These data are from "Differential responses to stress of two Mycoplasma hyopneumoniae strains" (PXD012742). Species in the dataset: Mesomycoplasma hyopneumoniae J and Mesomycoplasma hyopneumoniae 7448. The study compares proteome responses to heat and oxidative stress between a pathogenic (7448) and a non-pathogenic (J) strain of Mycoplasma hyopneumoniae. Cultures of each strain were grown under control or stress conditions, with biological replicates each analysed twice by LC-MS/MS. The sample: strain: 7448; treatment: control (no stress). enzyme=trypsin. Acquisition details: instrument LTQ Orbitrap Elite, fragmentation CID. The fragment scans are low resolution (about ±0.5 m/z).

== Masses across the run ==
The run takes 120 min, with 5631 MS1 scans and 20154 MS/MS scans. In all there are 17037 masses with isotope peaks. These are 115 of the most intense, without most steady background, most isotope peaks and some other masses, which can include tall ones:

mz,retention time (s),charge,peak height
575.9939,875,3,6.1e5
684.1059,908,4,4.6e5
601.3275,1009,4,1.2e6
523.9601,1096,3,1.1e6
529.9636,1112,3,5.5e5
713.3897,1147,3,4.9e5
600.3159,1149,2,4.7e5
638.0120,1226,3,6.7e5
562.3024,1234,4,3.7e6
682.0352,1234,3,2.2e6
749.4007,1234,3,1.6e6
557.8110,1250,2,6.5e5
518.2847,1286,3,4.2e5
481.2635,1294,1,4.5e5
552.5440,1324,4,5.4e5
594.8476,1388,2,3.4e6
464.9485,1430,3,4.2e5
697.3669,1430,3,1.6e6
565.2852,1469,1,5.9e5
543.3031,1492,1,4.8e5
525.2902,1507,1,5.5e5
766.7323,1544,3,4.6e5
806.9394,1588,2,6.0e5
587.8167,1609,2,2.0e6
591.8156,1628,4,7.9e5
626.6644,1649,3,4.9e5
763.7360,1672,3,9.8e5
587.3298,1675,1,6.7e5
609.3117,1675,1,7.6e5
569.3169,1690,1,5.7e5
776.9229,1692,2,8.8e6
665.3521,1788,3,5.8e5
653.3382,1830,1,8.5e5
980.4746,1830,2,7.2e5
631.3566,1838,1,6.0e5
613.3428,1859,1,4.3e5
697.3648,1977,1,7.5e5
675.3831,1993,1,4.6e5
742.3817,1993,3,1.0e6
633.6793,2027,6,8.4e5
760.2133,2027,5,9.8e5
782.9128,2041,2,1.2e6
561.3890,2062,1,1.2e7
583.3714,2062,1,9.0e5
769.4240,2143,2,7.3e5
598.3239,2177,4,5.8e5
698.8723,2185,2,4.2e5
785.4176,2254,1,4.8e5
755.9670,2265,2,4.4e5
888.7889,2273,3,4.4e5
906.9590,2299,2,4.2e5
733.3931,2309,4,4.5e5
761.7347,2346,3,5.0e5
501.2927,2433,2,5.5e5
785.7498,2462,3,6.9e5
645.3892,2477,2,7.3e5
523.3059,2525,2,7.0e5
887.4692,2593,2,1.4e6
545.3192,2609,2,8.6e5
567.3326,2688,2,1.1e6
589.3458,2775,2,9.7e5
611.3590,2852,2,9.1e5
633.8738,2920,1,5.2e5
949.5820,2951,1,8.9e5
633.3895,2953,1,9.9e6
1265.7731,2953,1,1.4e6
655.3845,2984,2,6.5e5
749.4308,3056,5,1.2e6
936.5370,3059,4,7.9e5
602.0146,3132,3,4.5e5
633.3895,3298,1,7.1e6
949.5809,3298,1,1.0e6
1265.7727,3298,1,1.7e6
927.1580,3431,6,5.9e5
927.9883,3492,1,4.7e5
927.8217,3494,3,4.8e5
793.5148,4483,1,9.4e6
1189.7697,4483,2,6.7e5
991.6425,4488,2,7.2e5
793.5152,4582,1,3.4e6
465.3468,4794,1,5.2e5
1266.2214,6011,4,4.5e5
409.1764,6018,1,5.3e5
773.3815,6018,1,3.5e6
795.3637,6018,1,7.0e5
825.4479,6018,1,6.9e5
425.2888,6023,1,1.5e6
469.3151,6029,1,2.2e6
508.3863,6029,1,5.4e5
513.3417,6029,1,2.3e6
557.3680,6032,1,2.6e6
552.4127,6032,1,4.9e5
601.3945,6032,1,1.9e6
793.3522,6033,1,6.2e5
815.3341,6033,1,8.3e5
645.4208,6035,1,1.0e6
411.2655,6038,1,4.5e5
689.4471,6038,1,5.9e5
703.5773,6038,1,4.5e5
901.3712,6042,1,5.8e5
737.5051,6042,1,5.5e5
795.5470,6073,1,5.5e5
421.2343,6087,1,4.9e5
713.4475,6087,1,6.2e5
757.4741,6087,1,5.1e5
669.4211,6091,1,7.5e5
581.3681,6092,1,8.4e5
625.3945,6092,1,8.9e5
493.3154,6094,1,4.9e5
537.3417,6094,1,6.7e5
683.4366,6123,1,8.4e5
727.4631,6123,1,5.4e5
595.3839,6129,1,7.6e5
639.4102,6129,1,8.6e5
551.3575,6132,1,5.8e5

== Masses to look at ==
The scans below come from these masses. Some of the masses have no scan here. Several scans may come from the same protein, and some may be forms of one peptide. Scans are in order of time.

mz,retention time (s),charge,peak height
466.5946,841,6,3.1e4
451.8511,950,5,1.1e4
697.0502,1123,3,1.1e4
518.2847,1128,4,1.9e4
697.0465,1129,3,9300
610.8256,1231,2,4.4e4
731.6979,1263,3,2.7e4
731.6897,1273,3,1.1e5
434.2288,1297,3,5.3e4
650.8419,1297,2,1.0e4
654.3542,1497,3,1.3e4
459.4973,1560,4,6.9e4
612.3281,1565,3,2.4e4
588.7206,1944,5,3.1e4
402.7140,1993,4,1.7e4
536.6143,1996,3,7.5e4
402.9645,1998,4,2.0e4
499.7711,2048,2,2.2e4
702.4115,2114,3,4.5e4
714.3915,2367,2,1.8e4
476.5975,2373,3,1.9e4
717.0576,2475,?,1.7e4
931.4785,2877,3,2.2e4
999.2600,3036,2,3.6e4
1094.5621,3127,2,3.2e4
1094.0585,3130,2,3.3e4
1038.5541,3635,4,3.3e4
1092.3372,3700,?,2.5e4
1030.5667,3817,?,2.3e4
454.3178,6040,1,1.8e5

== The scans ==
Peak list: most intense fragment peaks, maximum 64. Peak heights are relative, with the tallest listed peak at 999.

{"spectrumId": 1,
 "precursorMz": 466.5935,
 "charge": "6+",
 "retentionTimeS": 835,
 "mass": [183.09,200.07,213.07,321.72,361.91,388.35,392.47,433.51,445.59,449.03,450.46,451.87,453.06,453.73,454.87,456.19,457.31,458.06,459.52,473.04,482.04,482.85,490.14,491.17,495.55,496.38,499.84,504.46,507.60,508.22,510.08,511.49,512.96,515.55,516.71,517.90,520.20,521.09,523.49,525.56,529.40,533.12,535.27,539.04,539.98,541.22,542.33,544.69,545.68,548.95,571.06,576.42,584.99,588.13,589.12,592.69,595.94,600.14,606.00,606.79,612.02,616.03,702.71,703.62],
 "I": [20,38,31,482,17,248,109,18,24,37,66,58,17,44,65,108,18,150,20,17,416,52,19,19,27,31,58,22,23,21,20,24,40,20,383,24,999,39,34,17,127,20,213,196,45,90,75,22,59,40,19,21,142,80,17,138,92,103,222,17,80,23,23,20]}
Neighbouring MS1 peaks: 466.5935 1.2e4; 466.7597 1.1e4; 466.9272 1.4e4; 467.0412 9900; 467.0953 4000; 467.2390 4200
Candidates: unidentified

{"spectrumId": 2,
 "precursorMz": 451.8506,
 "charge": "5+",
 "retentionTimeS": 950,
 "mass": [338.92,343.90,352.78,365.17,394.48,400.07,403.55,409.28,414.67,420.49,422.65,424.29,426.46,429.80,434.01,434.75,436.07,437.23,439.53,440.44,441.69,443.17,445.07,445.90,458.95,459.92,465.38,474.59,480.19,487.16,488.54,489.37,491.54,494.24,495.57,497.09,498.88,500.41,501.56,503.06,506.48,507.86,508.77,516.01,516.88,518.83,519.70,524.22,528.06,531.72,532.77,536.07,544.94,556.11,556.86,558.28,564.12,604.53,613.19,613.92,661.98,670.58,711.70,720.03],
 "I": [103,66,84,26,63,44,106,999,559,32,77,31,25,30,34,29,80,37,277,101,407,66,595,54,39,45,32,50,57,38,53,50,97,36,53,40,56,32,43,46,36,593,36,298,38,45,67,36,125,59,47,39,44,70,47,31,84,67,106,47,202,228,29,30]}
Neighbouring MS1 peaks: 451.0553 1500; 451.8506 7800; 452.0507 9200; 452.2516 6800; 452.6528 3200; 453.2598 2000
Candidates:
  YIHELKDDPNNVLPFKKGK (55%)
Fragment annotation: 352.78 is y6^2, 409.28 is y7^2 or b10^3, 414.67 is y11^3, 491.54 is y13^3, 507.86 is b8^2, 516.01 is y9^2, 613.19 is b10^2 or y11-NH3^2

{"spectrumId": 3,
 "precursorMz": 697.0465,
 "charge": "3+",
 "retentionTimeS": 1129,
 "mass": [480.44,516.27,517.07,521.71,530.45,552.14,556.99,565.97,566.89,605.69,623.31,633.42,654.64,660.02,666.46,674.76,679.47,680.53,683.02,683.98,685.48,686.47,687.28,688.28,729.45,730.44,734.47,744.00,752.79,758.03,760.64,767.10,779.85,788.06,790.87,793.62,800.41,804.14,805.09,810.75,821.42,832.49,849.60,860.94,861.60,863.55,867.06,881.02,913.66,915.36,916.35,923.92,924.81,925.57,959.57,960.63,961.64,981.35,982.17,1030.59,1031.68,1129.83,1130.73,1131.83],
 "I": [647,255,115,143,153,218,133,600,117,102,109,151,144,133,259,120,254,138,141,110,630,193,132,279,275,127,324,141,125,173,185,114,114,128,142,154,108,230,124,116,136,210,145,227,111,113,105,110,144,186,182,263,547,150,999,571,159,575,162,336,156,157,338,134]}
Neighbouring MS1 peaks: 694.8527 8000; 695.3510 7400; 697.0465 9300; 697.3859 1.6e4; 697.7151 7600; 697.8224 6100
Candidates:
  KLQLSDFKVAPQTSSSQPK (99%)
Fragment annotation: 480.44 is y9^2, 530.45 is b9^2, 633.42 is y6, 685.48 is b6, 686.47 is b6 M+1, 734.47 is y7, 760.64 is y14^2, 804.14 is y15^2, 832.49 is b7, 924.81 is y17^2, 959.57 is y9, 981.35 is y18^2, 1030.59 is y10, 1031.68 is y10 M+1, 1130.73 is b10, 1131.83 is b10 M+1

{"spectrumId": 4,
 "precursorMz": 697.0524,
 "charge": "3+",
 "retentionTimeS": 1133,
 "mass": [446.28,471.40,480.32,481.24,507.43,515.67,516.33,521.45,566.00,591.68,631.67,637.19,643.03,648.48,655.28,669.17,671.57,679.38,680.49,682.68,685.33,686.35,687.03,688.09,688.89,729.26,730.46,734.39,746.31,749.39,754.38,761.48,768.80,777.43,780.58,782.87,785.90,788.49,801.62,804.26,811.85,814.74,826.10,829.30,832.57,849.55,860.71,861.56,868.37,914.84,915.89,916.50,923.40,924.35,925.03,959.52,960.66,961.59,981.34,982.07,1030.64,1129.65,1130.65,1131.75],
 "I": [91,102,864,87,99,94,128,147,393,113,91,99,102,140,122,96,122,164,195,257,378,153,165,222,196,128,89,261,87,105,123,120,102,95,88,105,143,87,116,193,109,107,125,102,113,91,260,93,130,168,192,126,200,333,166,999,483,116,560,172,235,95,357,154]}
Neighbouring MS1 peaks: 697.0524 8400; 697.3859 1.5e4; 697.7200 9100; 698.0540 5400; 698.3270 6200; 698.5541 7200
Same precursor as scan 3 and at about the same time. Recurring here: scan 3's b10, y7, y9, y9^2, y10, y15^2, y17^2 and y18^2.
Candidates:
  KLQLSDFKVAPQTSSSQPK (99%)
Fragment annotation: 480.32 is y9^2, 566.00 is b10^2, 685.33 is b6, 686.35 is b6 M+1, 729.26 is b13^2, 734.39 is y7, 804.26 is y15^2, 832.57 is b7, 860.71 is y16^2, 924.35 is y17^2, 959.52 is y9, 981.34 is y18^2, 1030.64 is y10, 1129.65 is y11, 1130.65 is b10, 1131.75 is b10 M+1

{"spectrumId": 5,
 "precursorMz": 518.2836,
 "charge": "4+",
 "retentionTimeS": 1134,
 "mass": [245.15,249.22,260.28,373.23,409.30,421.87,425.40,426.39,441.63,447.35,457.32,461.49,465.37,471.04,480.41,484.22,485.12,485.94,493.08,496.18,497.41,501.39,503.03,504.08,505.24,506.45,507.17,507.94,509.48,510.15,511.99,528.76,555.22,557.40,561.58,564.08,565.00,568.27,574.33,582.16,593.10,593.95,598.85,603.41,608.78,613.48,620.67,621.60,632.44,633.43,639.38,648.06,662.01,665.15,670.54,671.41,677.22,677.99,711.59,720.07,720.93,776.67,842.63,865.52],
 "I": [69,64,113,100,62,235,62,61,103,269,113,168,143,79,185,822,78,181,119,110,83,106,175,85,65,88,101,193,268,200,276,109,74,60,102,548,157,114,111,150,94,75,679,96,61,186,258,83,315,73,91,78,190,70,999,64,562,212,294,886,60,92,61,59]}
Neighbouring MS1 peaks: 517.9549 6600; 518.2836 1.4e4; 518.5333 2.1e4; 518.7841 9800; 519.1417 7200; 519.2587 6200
Candidates:
  YIHELKDDPNNVLPFKK (99%)
Fragment annotation: 249.22 is a2, 480.41 is y8^2 or b12^3, 501.39 is y4-H2O, 507.94 is b8^2, 528.76 is y9^2, 598.85 is y15^3, 613.48 is b10^2, 632.44 is y5, 633.43 is y5 M+1, 670.54 is b11^2, 720.07 is b12^2, 776.67 is b13^2

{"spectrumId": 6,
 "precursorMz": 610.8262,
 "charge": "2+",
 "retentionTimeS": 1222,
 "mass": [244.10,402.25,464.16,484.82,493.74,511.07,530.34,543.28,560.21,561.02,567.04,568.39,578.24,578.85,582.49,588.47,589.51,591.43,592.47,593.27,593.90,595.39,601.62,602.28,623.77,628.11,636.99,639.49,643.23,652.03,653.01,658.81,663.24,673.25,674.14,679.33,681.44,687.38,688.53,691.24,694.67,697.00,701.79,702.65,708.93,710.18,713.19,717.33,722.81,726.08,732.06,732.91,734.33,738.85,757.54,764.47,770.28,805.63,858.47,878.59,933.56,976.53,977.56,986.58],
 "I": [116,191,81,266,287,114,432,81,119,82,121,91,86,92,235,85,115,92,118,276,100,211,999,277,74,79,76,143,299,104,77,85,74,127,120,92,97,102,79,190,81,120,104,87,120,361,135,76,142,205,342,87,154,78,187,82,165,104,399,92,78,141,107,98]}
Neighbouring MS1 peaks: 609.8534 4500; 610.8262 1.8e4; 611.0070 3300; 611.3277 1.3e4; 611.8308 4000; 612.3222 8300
Candidates:
  SFQTNIQNLR (99%)
Fragment annotation: 402.25 is y3, 464.16 is b4, 493.74 is y8^2, 530.34 is y4, 560.21 is b5-H2O, 578.24 is b5, 601.62 is parent-H2O^2, 643.23 is y5, 663.24 is a6, 673.25 is b6-H2O, 691.24 is b6, 757.54 is y6, 858.47 is y7, 933.56 is b8, 986.58 is y8

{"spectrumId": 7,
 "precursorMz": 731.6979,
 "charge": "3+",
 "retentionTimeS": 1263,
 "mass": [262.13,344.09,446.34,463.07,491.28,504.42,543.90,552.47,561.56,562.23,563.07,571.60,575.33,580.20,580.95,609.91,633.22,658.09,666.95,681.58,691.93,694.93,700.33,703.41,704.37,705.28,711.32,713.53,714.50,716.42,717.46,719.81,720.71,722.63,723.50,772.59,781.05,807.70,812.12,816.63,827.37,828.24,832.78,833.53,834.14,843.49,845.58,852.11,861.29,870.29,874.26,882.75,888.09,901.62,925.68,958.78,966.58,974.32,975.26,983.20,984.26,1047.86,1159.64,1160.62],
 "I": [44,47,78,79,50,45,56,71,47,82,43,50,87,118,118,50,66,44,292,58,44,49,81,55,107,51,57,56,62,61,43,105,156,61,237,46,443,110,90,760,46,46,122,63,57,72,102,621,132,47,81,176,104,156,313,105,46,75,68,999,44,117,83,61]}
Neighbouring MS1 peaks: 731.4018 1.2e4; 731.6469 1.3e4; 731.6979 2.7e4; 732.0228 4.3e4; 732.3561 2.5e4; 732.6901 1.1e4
Candidates:
  VEDFAADINKSGNQEEAISR (90%)
Fragment annotation: 262.13 is y2, 344.09 is b3, 446.34 is y4, 491.28 is b4, 552.47 is b10^2, 562.23 is b5, 575.33 is y5, 609.91 is y11^2, 633.22 is b6, 666.95 is y12^2, 681.58 is b13^2, 704.37 is y6, 705.28 is y6 M+1, 723.50 is y13^2, 781.05 is y14^2, 816.63 is y15^2, 852.11 is y16^2, 861.29 is b8, 874.26 is b16^2, 925.68 is y17^2, 966.58 is b18^2, 983.20 is y18^2, 1047.86 is y19^2

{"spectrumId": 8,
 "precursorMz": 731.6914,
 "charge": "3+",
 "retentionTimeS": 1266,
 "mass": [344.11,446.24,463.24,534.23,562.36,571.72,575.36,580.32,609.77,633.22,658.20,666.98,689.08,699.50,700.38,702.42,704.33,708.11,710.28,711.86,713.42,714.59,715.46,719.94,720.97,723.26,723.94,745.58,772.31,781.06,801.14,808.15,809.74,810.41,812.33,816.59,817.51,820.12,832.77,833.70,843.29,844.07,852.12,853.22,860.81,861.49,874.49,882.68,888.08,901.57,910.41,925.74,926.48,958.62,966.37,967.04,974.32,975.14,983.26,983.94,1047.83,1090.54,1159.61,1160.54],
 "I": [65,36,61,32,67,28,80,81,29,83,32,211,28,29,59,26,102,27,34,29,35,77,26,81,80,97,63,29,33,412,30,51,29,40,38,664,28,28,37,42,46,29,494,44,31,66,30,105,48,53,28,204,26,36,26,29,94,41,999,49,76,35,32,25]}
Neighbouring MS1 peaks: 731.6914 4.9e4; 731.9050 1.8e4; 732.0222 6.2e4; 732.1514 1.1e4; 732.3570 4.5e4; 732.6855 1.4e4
Same precursor as scan 7 and at about the same time. Shared peaks include scan 7's y11^2, y12^2, y13^2, y14^2, y15^2, y16^2, y17^2 and y18^2.
Candidates:
  VEDFAADINKSGNQEEAISR (99%)
Fragment annotation: 344.11 is b3, 446.24 is y4, 562.36 is b5, 575.36 is y5, 609.77 is y11^2, 633.22 is b6, 666.98 is y12^2, 704.33 is y6, 723.26 is y13^2, 781.06 is y14^2, 816.59 is y15^2, 852.12 is y16^2, 861.49 is b8, 874.49 is b16^2, 925.74 is y17^2, 974.32 is y18-H2O^2 or y18-NH3^2, 983.26 is y18^2, 1090.54 is y10

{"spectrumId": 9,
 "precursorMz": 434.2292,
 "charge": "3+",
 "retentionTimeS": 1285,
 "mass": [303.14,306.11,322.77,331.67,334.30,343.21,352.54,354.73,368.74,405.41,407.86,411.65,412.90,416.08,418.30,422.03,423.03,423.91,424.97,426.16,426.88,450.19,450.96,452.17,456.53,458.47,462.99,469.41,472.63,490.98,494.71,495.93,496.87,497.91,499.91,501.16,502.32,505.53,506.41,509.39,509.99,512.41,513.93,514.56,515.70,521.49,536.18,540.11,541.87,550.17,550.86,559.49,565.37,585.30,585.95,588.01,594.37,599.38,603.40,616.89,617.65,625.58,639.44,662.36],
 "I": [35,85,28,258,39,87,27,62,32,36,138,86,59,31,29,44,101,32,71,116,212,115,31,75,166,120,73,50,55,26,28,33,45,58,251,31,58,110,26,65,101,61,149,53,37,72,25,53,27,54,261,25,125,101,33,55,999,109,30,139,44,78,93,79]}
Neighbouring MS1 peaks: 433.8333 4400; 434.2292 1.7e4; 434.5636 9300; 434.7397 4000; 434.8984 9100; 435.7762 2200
Candidates:
  ISKYFPDFQR (99%)
Fragment annotation: 303.14 is y2, 331.67 is y5^2, 426.16 is b7^2, 450.19 is y3, 499.91 is b8^2, 550.86 is y8^2, 565.37 is y4, 594.37 is y9^2, 639.44 is b5, 662.36 is y5

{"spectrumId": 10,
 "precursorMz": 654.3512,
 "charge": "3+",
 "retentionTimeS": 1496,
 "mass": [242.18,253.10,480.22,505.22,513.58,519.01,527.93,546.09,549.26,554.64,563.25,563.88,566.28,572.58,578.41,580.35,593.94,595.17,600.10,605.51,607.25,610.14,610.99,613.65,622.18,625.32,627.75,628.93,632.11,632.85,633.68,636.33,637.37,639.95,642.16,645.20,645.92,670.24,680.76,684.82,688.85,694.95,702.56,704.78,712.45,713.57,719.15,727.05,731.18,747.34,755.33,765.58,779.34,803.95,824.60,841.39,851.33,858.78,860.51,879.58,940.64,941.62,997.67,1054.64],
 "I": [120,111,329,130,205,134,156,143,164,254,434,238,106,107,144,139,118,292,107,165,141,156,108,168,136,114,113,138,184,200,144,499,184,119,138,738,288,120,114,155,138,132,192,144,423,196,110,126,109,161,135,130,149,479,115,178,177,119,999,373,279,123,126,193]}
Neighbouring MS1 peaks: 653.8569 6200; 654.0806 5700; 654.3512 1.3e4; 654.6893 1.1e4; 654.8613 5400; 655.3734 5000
Candidates:
  LQLSDFKVAPQTSSSQPK (30%)
Fragment annotation: 242.18 is b2, 480.22 is y9^2, 546.09 is y5, 803.95 is y15^2, 860.51 is y16^2

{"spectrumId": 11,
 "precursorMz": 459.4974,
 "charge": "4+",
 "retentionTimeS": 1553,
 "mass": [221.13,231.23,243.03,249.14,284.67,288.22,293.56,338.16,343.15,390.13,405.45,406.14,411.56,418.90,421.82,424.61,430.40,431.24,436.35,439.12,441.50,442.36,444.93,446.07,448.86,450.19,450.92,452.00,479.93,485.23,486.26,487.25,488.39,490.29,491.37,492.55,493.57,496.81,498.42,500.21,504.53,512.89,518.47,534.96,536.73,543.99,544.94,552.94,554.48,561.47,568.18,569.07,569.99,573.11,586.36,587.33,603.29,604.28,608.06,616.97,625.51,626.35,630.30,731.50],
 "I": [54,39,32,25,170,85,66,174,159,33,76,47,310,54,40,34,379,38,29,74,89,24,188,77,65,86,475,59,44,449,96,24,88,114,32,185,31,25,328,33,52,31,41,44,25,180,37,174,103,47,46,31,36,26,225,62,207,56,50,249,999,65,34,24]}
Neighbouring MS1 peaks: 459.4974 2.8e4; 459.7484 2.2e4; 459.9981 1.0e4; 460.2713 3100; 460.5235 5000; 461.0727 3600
Candidates:
  ARDFLKEFNKTFYR (99%)
Fragment annotation: 338.16 is y2, 343.15 is b3, 411.56 is y9^3, 450.92 is b11^3, 485.23 is y3, 486.26 is y3 M+1, 488.39 is y7^2, 490.29 is b4, 491.37 is b4 M+1, 498.42 is y11^3, 543.99 is y8-H2O^2, 552.94 is y8^2, 554.48 is b13^3, 586.36 is y4, 587.33 is y4 M+1, 603.29 is b5, 604.28 is b5 M+1, 616.97 is y9^2, 625.51 is b10^2, 731.50 is b6

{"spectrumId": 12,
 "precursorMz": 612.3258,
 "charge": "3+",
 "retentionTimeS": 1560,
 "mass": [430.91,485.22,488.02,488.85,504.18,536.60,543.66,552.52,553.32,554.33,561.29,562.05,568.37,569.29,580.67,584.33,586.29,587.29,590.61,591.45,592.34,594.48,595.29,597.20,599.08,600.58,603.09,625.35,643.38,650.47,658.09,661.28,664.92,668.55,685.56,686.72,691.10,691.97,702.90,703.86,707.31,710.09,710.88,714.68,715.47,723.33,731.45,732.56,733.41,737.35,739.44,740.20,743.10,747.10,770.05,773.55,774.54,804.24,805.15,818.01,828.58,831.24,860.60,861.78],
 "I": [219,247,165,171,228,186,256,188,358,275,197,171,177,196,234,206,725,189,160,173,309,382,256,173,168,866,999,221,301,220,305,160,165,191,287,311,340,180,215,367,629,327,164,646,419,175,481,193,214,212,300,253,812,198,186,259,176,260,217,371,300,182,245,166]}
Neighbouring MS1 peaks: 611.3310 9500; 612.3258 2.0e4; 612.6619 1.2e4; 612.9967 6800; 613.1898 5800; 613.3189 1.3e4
Same neutral mass as scan 11, in a different charge state and at about the same time. Recurring here: that scan's b6, b10^2, y3 and y4.
Candidates:
  ARDFLKEFNKTFYR (99%)
Fragment annotation: 430.91 is b7^2, 485.22 is y3, 561.29 is b9^2, 586.29 is y4, 587.29 is y4 M+1, 625.35 is b10^2, 731.45 is b6, 732.56 is b6 M+1, 747.10 is y11^2, 828.58 is y6, 831.24 is b13^2, 860.60 is b7, 861.78 is b7 M+1

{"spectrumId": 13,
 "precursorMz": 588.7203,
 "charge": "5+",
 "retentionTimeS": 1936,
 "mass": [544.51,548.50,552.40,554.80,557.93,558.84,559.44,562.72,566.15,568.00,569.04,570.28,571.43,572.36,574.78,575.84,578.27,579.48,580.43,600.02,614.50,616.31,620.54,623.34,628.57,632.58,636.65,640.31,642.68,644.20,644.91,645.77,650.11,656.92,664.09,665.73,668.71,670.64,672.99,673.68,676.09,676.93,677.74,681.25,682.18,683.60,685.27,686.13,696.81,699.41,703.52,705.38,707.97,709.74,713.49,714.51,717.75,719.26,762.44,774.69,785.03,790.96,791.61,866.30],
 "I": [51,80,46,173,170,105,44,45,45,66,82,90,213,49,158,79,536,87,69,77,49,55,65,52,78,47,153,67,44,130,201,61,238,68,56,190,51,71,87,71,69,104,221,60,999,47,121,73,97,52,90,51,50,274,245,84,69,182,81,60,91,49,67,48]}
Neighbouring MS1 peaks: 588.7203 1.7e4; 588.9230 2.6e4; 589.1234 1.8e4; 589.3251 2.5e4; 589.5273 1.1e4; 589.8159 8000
Candidates:
  SQKPQSEQTEIKKTYFAEIDKILSK (99%)
Fragment annotation: 571.43 is y5-NH3, 572.36 is y5-NH3 M+1, 703.52 is y6

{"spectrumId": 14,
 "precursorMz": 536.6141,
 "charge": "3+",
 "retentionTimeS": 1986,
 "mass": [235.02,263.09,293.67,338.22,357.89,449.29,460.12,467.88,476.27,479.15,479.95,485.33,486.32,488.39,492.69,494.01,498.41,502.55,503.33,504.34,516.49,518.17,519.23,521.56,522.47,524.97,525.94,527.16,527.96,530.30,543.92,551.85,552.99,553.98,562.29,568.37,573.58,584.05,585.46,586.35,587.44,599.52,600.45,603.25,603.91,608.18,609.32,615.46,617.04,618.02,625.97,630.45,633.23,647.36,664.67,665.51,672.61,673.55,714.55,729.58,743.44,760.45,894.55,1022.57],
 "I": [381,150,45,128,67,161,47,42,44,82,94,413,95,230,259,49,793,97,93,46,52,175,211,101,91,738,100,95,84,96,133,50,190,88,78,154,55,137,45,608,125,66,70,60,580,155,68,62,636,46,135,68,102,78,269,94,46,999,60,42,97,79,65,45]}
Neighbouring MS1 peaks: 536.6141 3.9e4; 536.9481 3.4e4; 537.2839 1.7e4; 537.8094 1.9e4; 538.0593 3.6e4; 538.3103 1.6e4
Compared with scan 12, the neutral mass is about 227.14 Da lighter. The peaks in common include that scan's y3 and y4. Shifted by that mass: that scan's b6 to 504.34 (b4 here), b7 to 633.23 (b5 here).
Candidates:
  DFLKEFNKTFYR (99%)
Fragment annotation: 235.02 is a2, 263.09 is b2, 293.67 is y4^2, 338.22 is y2, 357.89 is y5^2, 449.29 is y10^3, 485.33 is y3, 488.39 is y7^2, 498.41 is y11^3, 504.34 is b4, 543.92 is y8-H2O^2, 552.99 is y8^2, 562.29 is b9^2, 568.37 is y4-H2O, 586.35 is y4, 587.44 is y4 M+1, 617.04 is y9^2, 633.23 is b5, 673.55 is y10^2, 714.55 is y5, 894.55 is b7, 1022.57 is b8

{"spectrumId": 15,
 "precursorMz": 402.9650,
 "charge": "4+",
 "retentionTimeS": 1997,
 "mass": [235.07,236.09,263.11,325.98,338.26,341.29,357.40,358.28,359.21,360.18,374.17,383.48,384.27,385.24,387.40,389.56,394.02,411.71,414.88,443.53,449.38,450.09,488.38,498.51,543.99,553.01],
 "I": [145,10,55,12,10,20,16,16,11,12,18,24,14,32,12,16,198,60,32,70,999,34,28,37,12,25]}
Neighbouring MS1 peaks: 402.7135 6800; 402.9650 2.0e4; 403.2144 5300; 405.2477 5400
Candidates:
  DFLKEFNKTFYR at M+1 (98%)
Fragment annotation: 235.07 is a2, 263.11 is b2, 414.88 is y6^2, 449.38 is y10^3, 488.38 is y7^2, 553.01 is y8^2

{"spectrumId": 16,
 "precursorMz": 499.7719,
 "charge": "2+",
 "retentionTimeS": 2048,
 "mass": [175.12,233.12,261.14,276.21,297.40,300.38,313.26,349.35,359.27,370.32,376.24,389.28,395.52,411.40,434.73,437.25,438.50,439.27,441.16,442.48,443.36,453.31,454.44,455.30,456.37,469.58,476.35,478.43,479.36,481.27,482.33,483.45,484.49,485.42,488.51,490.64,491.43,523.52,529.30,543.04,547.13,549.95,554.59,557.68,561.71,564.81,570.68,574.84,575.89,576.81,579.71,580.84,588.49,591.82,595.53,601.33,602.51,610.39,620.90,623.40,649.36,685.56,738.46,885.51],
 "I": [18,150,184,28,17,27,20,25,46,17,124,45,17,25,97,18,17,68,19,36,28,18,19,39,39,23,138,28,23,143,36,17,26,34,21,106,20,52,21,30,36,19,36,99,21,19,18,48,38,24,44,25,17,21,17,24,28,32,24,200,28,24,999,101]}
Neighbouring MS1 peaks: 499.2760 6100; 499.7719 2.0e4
Candidates:
  IFDFSITR (99%)
Fragment annotation: 233.12 is a2, 261.14 is b2, 276.21 is y2, 376.24 is b3, 389.28 is y3, 476.35 is y4, 490.64 is parent-H2O^2, 610.39 is b5, 623.40 is y5, 738.46 is y6, 885.51 is y7

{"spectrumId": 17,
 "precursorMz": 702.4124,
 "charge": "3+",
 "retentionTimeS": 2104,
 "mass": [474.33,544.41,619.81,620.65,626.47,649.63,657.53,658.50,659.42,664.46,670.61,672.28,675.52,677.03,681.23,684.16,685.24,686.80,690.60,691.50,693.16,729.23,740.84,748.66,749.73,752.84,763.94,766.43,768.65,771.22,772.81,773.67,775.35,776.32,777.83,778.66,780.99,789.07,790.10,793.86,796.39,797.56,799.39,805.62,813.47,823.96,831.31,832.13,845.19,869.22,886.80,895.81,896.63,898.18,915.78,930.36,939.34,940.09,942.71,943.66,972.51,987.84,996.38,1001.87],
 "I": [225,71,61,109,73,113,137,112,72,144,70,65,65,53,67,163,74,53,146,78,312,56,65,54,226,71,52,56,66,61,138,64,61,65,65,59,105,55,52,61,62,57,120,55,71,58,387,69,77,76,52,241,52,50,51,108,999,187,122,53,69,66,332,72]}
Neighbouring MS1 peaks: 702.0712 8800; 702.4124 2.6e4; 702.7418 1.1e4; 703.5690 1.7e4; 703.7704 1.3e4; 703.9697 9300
Candidates:
  INSEYLSNKIGIDLGVLKK at M+1 (85%)
  INSEYLSN[Deamidated]KIGIDLGVLKK (10%)
  IN[Deamidated]SEYLSNKIGIDLGVLKK (5%)
The extra dalton could be deamidation or an isotope peak.
Fragment annotation for the first candidate: 544.41 is y5, 649.63 is y12^2, 657.53 is y6, 684.16 is y13-H2O^2, 693.16 is y13^2, 749.73 is y14^2, 772.81 is y7 or b14-NH3^2, 780.99 is b14^2, 831.31 is y15^2, 895.81 is y16^2, 930.36 is y17-H2O^2, 939.34 is y17^2, 942.71 is y9, 943.66 is y9 M+1, 996.38 is y18^2

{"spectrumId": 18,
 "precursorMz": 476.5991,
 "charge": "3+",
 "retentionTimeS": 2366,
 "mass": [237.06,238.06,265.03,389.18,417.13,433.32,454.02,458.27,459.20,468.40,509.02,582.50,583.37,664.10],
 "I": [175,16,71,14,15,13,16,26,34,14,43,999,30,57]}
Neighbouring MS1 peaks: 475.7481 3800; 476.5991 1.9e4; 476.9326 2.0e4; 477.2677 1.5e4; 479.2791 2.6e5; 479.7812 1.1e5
Candidates:
  TYFAEIDKILSK (90%)
Fragment annotation: 237.06 is a2, 265.03 is b2, 509.02 is y9^2, 582.50 is y10^2, 664.10 is y11^2

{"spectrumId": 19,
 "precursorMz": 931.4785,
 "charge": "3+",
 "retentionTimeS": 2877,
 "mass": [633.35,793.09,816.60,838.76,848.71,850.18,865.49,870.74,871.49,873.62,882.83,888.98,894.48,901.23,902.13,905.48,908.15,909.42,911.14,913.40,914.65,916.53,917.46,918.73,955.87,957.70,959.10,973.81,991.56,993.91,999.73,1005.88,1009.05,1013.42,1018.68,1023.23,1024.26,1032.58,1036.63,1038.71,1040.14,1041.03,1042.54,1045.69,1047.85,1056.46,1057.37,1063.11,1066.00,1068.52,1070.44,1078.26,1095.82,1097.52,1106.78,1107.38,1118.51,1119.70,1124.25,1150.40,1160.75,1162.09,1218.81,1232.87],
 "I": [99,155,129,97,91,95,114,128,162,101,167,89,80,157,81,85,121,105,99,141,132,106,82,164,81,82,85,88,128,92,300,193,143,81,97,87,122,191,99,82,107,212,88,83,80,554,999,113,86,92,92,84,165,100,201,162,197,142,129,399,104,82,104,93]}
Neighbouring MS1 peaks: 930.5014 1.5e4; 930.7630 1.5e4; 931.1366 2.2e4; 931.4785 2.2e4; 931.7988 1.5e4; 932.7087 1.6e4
Candidates:
  ETDFSVDFSSSQTSLASQKIPFLTR at M+1 (75%)
Fragment annotation: 633.35 is y5, 816.60 is b15^2, 999.73 is y18^2, 1057.37 is y19^2, 1106.78 is y20^2, 1150.40 is y21^2, 1160.75 is y10

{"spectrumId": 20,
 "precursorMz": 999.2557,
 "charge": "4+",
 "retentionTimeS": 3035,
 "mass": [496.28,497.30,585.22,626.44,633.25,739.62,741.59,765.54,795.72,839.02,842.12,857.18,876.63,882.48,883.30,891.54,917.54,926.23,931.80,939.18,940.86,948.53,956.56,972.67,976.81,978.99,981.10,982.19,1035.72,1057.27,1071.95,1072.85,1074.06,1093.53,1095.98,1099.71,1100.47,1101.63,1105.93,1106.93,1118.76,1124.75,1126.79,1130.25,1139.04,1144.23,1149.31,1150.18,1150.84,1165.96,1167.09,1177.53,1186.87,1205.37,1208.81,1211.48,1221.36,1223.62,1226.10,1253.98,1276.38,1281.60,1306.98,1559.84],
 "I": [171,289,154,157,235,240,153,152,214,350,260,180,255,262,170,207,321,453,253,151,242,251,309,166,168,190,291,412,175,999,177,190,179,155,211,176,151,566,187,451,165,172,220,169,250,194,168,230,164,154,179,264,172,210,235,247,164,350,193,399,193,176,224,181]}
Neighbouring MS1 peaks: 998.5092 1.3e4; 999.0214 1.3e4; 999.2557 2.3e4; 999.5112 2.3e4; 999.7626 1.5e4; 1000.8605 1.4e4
Candidates:
  SFQTNIQNLRETDFSVDFSSSQTSLASQKIPFLTR at M+1 (70%)
  SFQTN[Deamidated]IQNLRETDFSVDFSSSQTSLASQKIPFLTR (5%)
  SFQTNIQN[Deamidated]LRETDFSVDFSSSQTSLASQKIPFLTR (5%)
The extra dalton could be deamidation or an isotope peak.
Fragment annotation for the first candidate: 633.25 is y5, 795.72 is y14^2, 839.02 is y15^2, 891.54 is b15^2, 926.23 is y17^2, 1057.27 is y19^2, 1071.95 is b18^2, 1101.63 is y29^3, 1106.93 is y20^2, 1150.18 is y21^2 or b20-H2O^2, 1177.53 is y31^3, 1223.62 is y22^2, 1253.98 is y33^3, 1281.60 is y23^2

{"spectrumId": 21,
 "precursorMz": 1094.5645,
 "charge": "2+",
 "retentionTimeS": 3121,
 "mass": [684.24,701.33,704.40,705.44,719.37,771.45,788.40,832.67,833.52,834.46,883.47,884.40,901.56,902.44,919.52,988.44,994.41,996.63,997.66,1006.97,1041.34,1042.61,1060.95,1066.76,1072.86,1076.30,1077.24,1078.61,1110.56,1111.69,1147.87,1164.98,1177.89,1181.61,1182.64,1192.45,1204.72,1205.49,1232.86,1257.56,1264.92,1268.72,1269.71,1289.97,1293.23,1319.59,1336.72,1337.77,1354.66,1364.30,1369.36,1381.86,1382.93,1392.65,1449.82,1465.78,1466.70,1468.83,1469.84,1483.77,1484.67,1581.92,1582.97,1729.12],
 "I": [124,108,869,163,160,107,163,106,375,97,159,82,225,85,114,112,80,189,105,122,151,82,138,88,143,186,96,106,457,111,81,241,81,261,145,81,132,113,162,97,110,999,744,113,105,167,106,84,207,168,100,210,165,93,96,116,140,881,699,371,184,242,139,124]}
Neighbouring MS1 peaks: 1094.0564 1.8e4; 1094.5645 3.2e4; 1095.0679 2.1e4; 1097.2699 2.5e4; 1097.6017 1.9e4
Candidates:
  AGTNDFISLSANYEPSFLIK at M+1 (99%)
Fragment annotation: 701.33 is b7-H2O, 704.40 is y6, 705.44 is y6 M+1, 719.37 is b7, 788.40 is b8-H2O, 833.52 is y7, 834.46 is y7 M+1, 901.56 is b9-H2O, 919.52 is b9, 988.44 is b10-H2O, 996.63 is y8, 997.66 is y8 M+1, 1110.56 is y9, 1111.69 is y9 M+1, 1181.61 is y10, 1182.64 is y10 M+1, 1268.72 is y11, 1269.71 is y11 M+1, 1336.72 is b13-H2O, 1337.77 is b13-H2O M+1, 1354.66 is b13, 1381.86 is y12, 1382.93 is y12 M+1, 1465.78 is b14-H2O, 1466.70 is b14-NH3, 1468.83 is y13, 1469.84 is y13 M+1, 1483.77 is b14, 1484.67 is b14 M+1, 1581.92 is y14, 1582.97 is y14 M+1, 1729.12 is y15

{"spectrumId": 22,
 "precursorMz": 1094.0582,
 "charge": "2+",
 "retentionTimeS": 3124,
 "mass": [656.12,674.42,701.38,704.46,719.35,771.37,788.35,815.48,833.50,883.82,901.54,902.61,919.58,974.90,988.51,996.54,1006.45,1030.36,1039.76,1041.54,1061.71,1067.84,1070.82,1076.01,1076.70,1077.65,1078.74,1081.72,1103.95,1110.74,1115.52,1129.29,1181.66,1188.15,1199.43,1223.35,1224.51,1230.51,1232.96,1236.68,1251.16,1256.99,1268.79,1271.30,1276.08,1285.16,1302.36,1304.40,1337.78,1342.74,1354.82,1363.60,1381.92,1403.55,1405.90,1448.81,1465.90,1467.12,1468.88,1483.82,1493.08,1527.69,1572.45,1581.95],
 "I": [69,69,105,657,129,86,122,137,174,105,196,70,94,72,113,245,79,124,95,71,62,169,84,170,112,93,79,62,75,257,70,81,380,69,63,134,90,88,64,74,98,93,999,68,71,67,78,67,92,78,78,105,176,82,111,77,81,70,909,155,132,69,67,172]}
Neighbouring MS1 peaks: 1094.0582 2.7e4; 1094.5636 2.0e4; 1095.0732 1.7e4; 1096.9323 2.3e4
Candidates:
  AGTNDFISLSANYEPSFLIK (99%)
Fragment annotation: 701.38 is b7-H2O, 704.46 is y6, 719.35 is b7, 788.35 is b8-H2O, 815.48 is y7-H2O, 833.50 is y7, 901.54 is b9-H2O, 919.58 is b9, 988.51 is b10-H2O, 996.54 is y8, 1006.45 is b10, 1030.36 is y18^2, 1110.74 is y9, 1181.66 is y10, 1268.79 is y11, 1337.78 is b13-NH3, 1354.82 is b13, 1381.92 is y12, 1465.90 is b14-H2O, 1468.88 is y13, 1483.82 is b14, 1581.95 is y14

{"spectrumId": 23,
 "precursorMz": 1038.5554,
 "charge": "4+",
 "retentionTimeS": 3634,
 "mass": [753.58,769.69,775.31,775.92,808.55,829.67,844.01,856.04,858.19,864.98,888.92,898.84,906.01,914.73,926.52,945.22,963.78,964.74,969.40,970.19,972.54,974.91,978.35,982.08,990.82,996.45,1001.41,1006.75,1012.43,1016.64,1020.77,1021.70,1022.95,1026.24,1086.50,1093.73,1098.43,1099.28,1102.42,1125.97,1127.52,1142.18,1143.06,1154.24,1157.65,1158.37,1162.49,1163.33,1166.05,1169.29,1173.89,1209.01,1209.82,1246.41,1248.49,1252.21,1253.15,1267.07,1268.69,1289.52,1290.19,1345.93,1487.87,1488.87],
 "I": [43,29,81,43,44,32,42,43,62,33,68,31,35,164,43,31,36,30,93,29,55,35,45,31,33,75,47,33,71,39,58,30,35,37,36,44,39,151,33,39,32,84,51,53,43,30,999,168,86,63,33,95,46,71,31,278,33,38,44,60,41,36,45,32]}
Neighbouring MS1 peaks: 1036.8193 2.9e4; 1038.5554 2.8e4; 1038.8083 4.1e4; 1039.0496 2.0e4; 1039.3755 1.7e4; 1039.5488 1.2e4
Candidates:
  GLNIEEAEM[Oxidation]LEEIKLVPVDQFVVNLETDLKPGQAPEK (60%)
  GLNIEEAEM[Oxidation]LEEIKLVPVNQFVVNLETDLKPGQAPEK at M+1 (5%)
  GLNIEEAEM[Oxidation]LEEIKLVPVN[Deamidated]QFVVNLETDLKPGQAPEK (5%)
Fragment annotation for the first candidate: 914.73 is b16^2, 1162.49 is y21^2, 1166.05 is y31^3, 1209.01 is y32^3, 1252.21 is y33^3, 1268.69 is y23^2

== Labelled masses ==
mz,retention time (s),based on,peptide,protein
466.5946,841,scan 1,unknown,-
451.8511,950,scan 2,YIHELKDDPNNVLPFKKGK (uncertain),"Adhesin like-protein P146 (Q4A764), if the peptide is right"
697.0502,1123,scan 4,KLQLSDFKVAPQTSSSQPK,Adhesin like-protein P146 (Q4A764)
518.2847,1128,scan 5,YIHELKDDPNNVLPFKK,Adhesin like-protein P146 (Q4A764)
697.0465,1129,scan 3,KLQLSDFKVAPQTSSSQPK,Adhesin like-protein P146 (Q4A764)
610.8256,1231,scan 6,SFQTNIQNLR,Adhesin like-protein P146 (Q4A764)
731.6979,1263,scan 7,VEDFAADINKSGNQEEAISR,Adhesin like-protein P146 (Q4A764)
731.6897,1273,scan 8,VEDFAADINKSGNQEEAISR,Adhesin like-protein P146 (Q4A764)
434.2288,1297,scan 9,ISKYFPDFQR,Adhesin like-protein P146 (Q4A764)
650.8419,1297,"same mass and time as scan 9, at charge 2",ISKYFPDFQR,Adhesin like-protein P146 (Q4A764)
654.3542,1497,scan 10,LQLSDFKVAPQTSSSQPK (only a guess),"Adhesin like-protein P146 (Q4A764), if the peptide is right"
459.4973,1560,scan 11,ARDFLKEFNKTFYR,Adhesin like-protein P146 (Q4A764)
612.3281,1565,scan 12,ARDFLKEFNKTFYR,Adhesin like-protein P146 (Q4A764)
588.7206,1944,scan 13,SQKPQSEQTEIKKTYFAEIDKILSK,Adhesin like-protein P146 (Q4A764)
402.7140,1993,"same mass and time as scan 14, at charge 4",DFLKEFNKTFYR,Adhesin like-protein P146 (Q4A764)
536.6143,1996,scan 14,DFLKEFNKTFYR,Adhesin like-protein P146 (Q4A764)
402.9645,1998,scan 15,DFLKEFNKTFYR at M+1,Adhesin like-protein P146 (Q4A764)
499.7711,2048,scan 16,IFDFSITR,Adhesin like-protein P146 (Q4A764)
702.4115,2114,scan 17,INSEYLSNKIGIDLGVLKK at M+1,Adhesin like-protein P146 (Q4A764)
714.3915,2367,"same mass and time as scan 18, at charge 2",TYFAEIDKILSK,Adhesin like-protein P146 (Q4A764)
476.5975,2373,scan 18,TYFAEIDKILSK,Adhesin like-protein P146 (Q4A764)
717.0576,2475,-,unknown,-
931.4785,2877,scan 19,ETDFSVDFSSSQTSLASQKIPFLTR at M+1 (uncertain),"Adhesin like-protein P146 (Q4A764), if the peptide is right"
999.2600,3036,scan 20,SFQTNIQNLRETDFSVDFSSSQTSLASQKIPFLTR at M+1 (uncertain),Adhesin like-protein P146 (Q4A764)
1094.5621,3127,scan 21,AGTNDFISLSANYEPSFLIK at M+1,Adhesin like-protein P146 (Q4A764)
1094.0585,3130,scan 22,AGTNDFISLSANYEPSFLIK,Adhesin like-protein P146 (Q4A764)
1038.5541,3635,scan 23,GLNIEEAEM[Oxidation]LEEIKLVPVDQFVVNLETDLKPGQAPEK (uncertain),-
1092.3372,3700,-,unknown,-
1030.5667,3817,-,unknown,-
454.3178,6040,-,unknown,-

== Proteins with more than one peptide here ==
- Scans 3, 4, 5, 6, 7, 8, 9, 11, 12, 13, 14, 15, 16, 17, 18, 20, 21 and 22: 13 peptides of Adhesin like-protein P146 (MHP7448_0663, Q4A764). These scans cover residues 176-257, 260-267, 269-288, 338-362, 367-385, 470-483 and 496-514 of its 1326 residues. Scans 2, 10 and 19 may belong here too.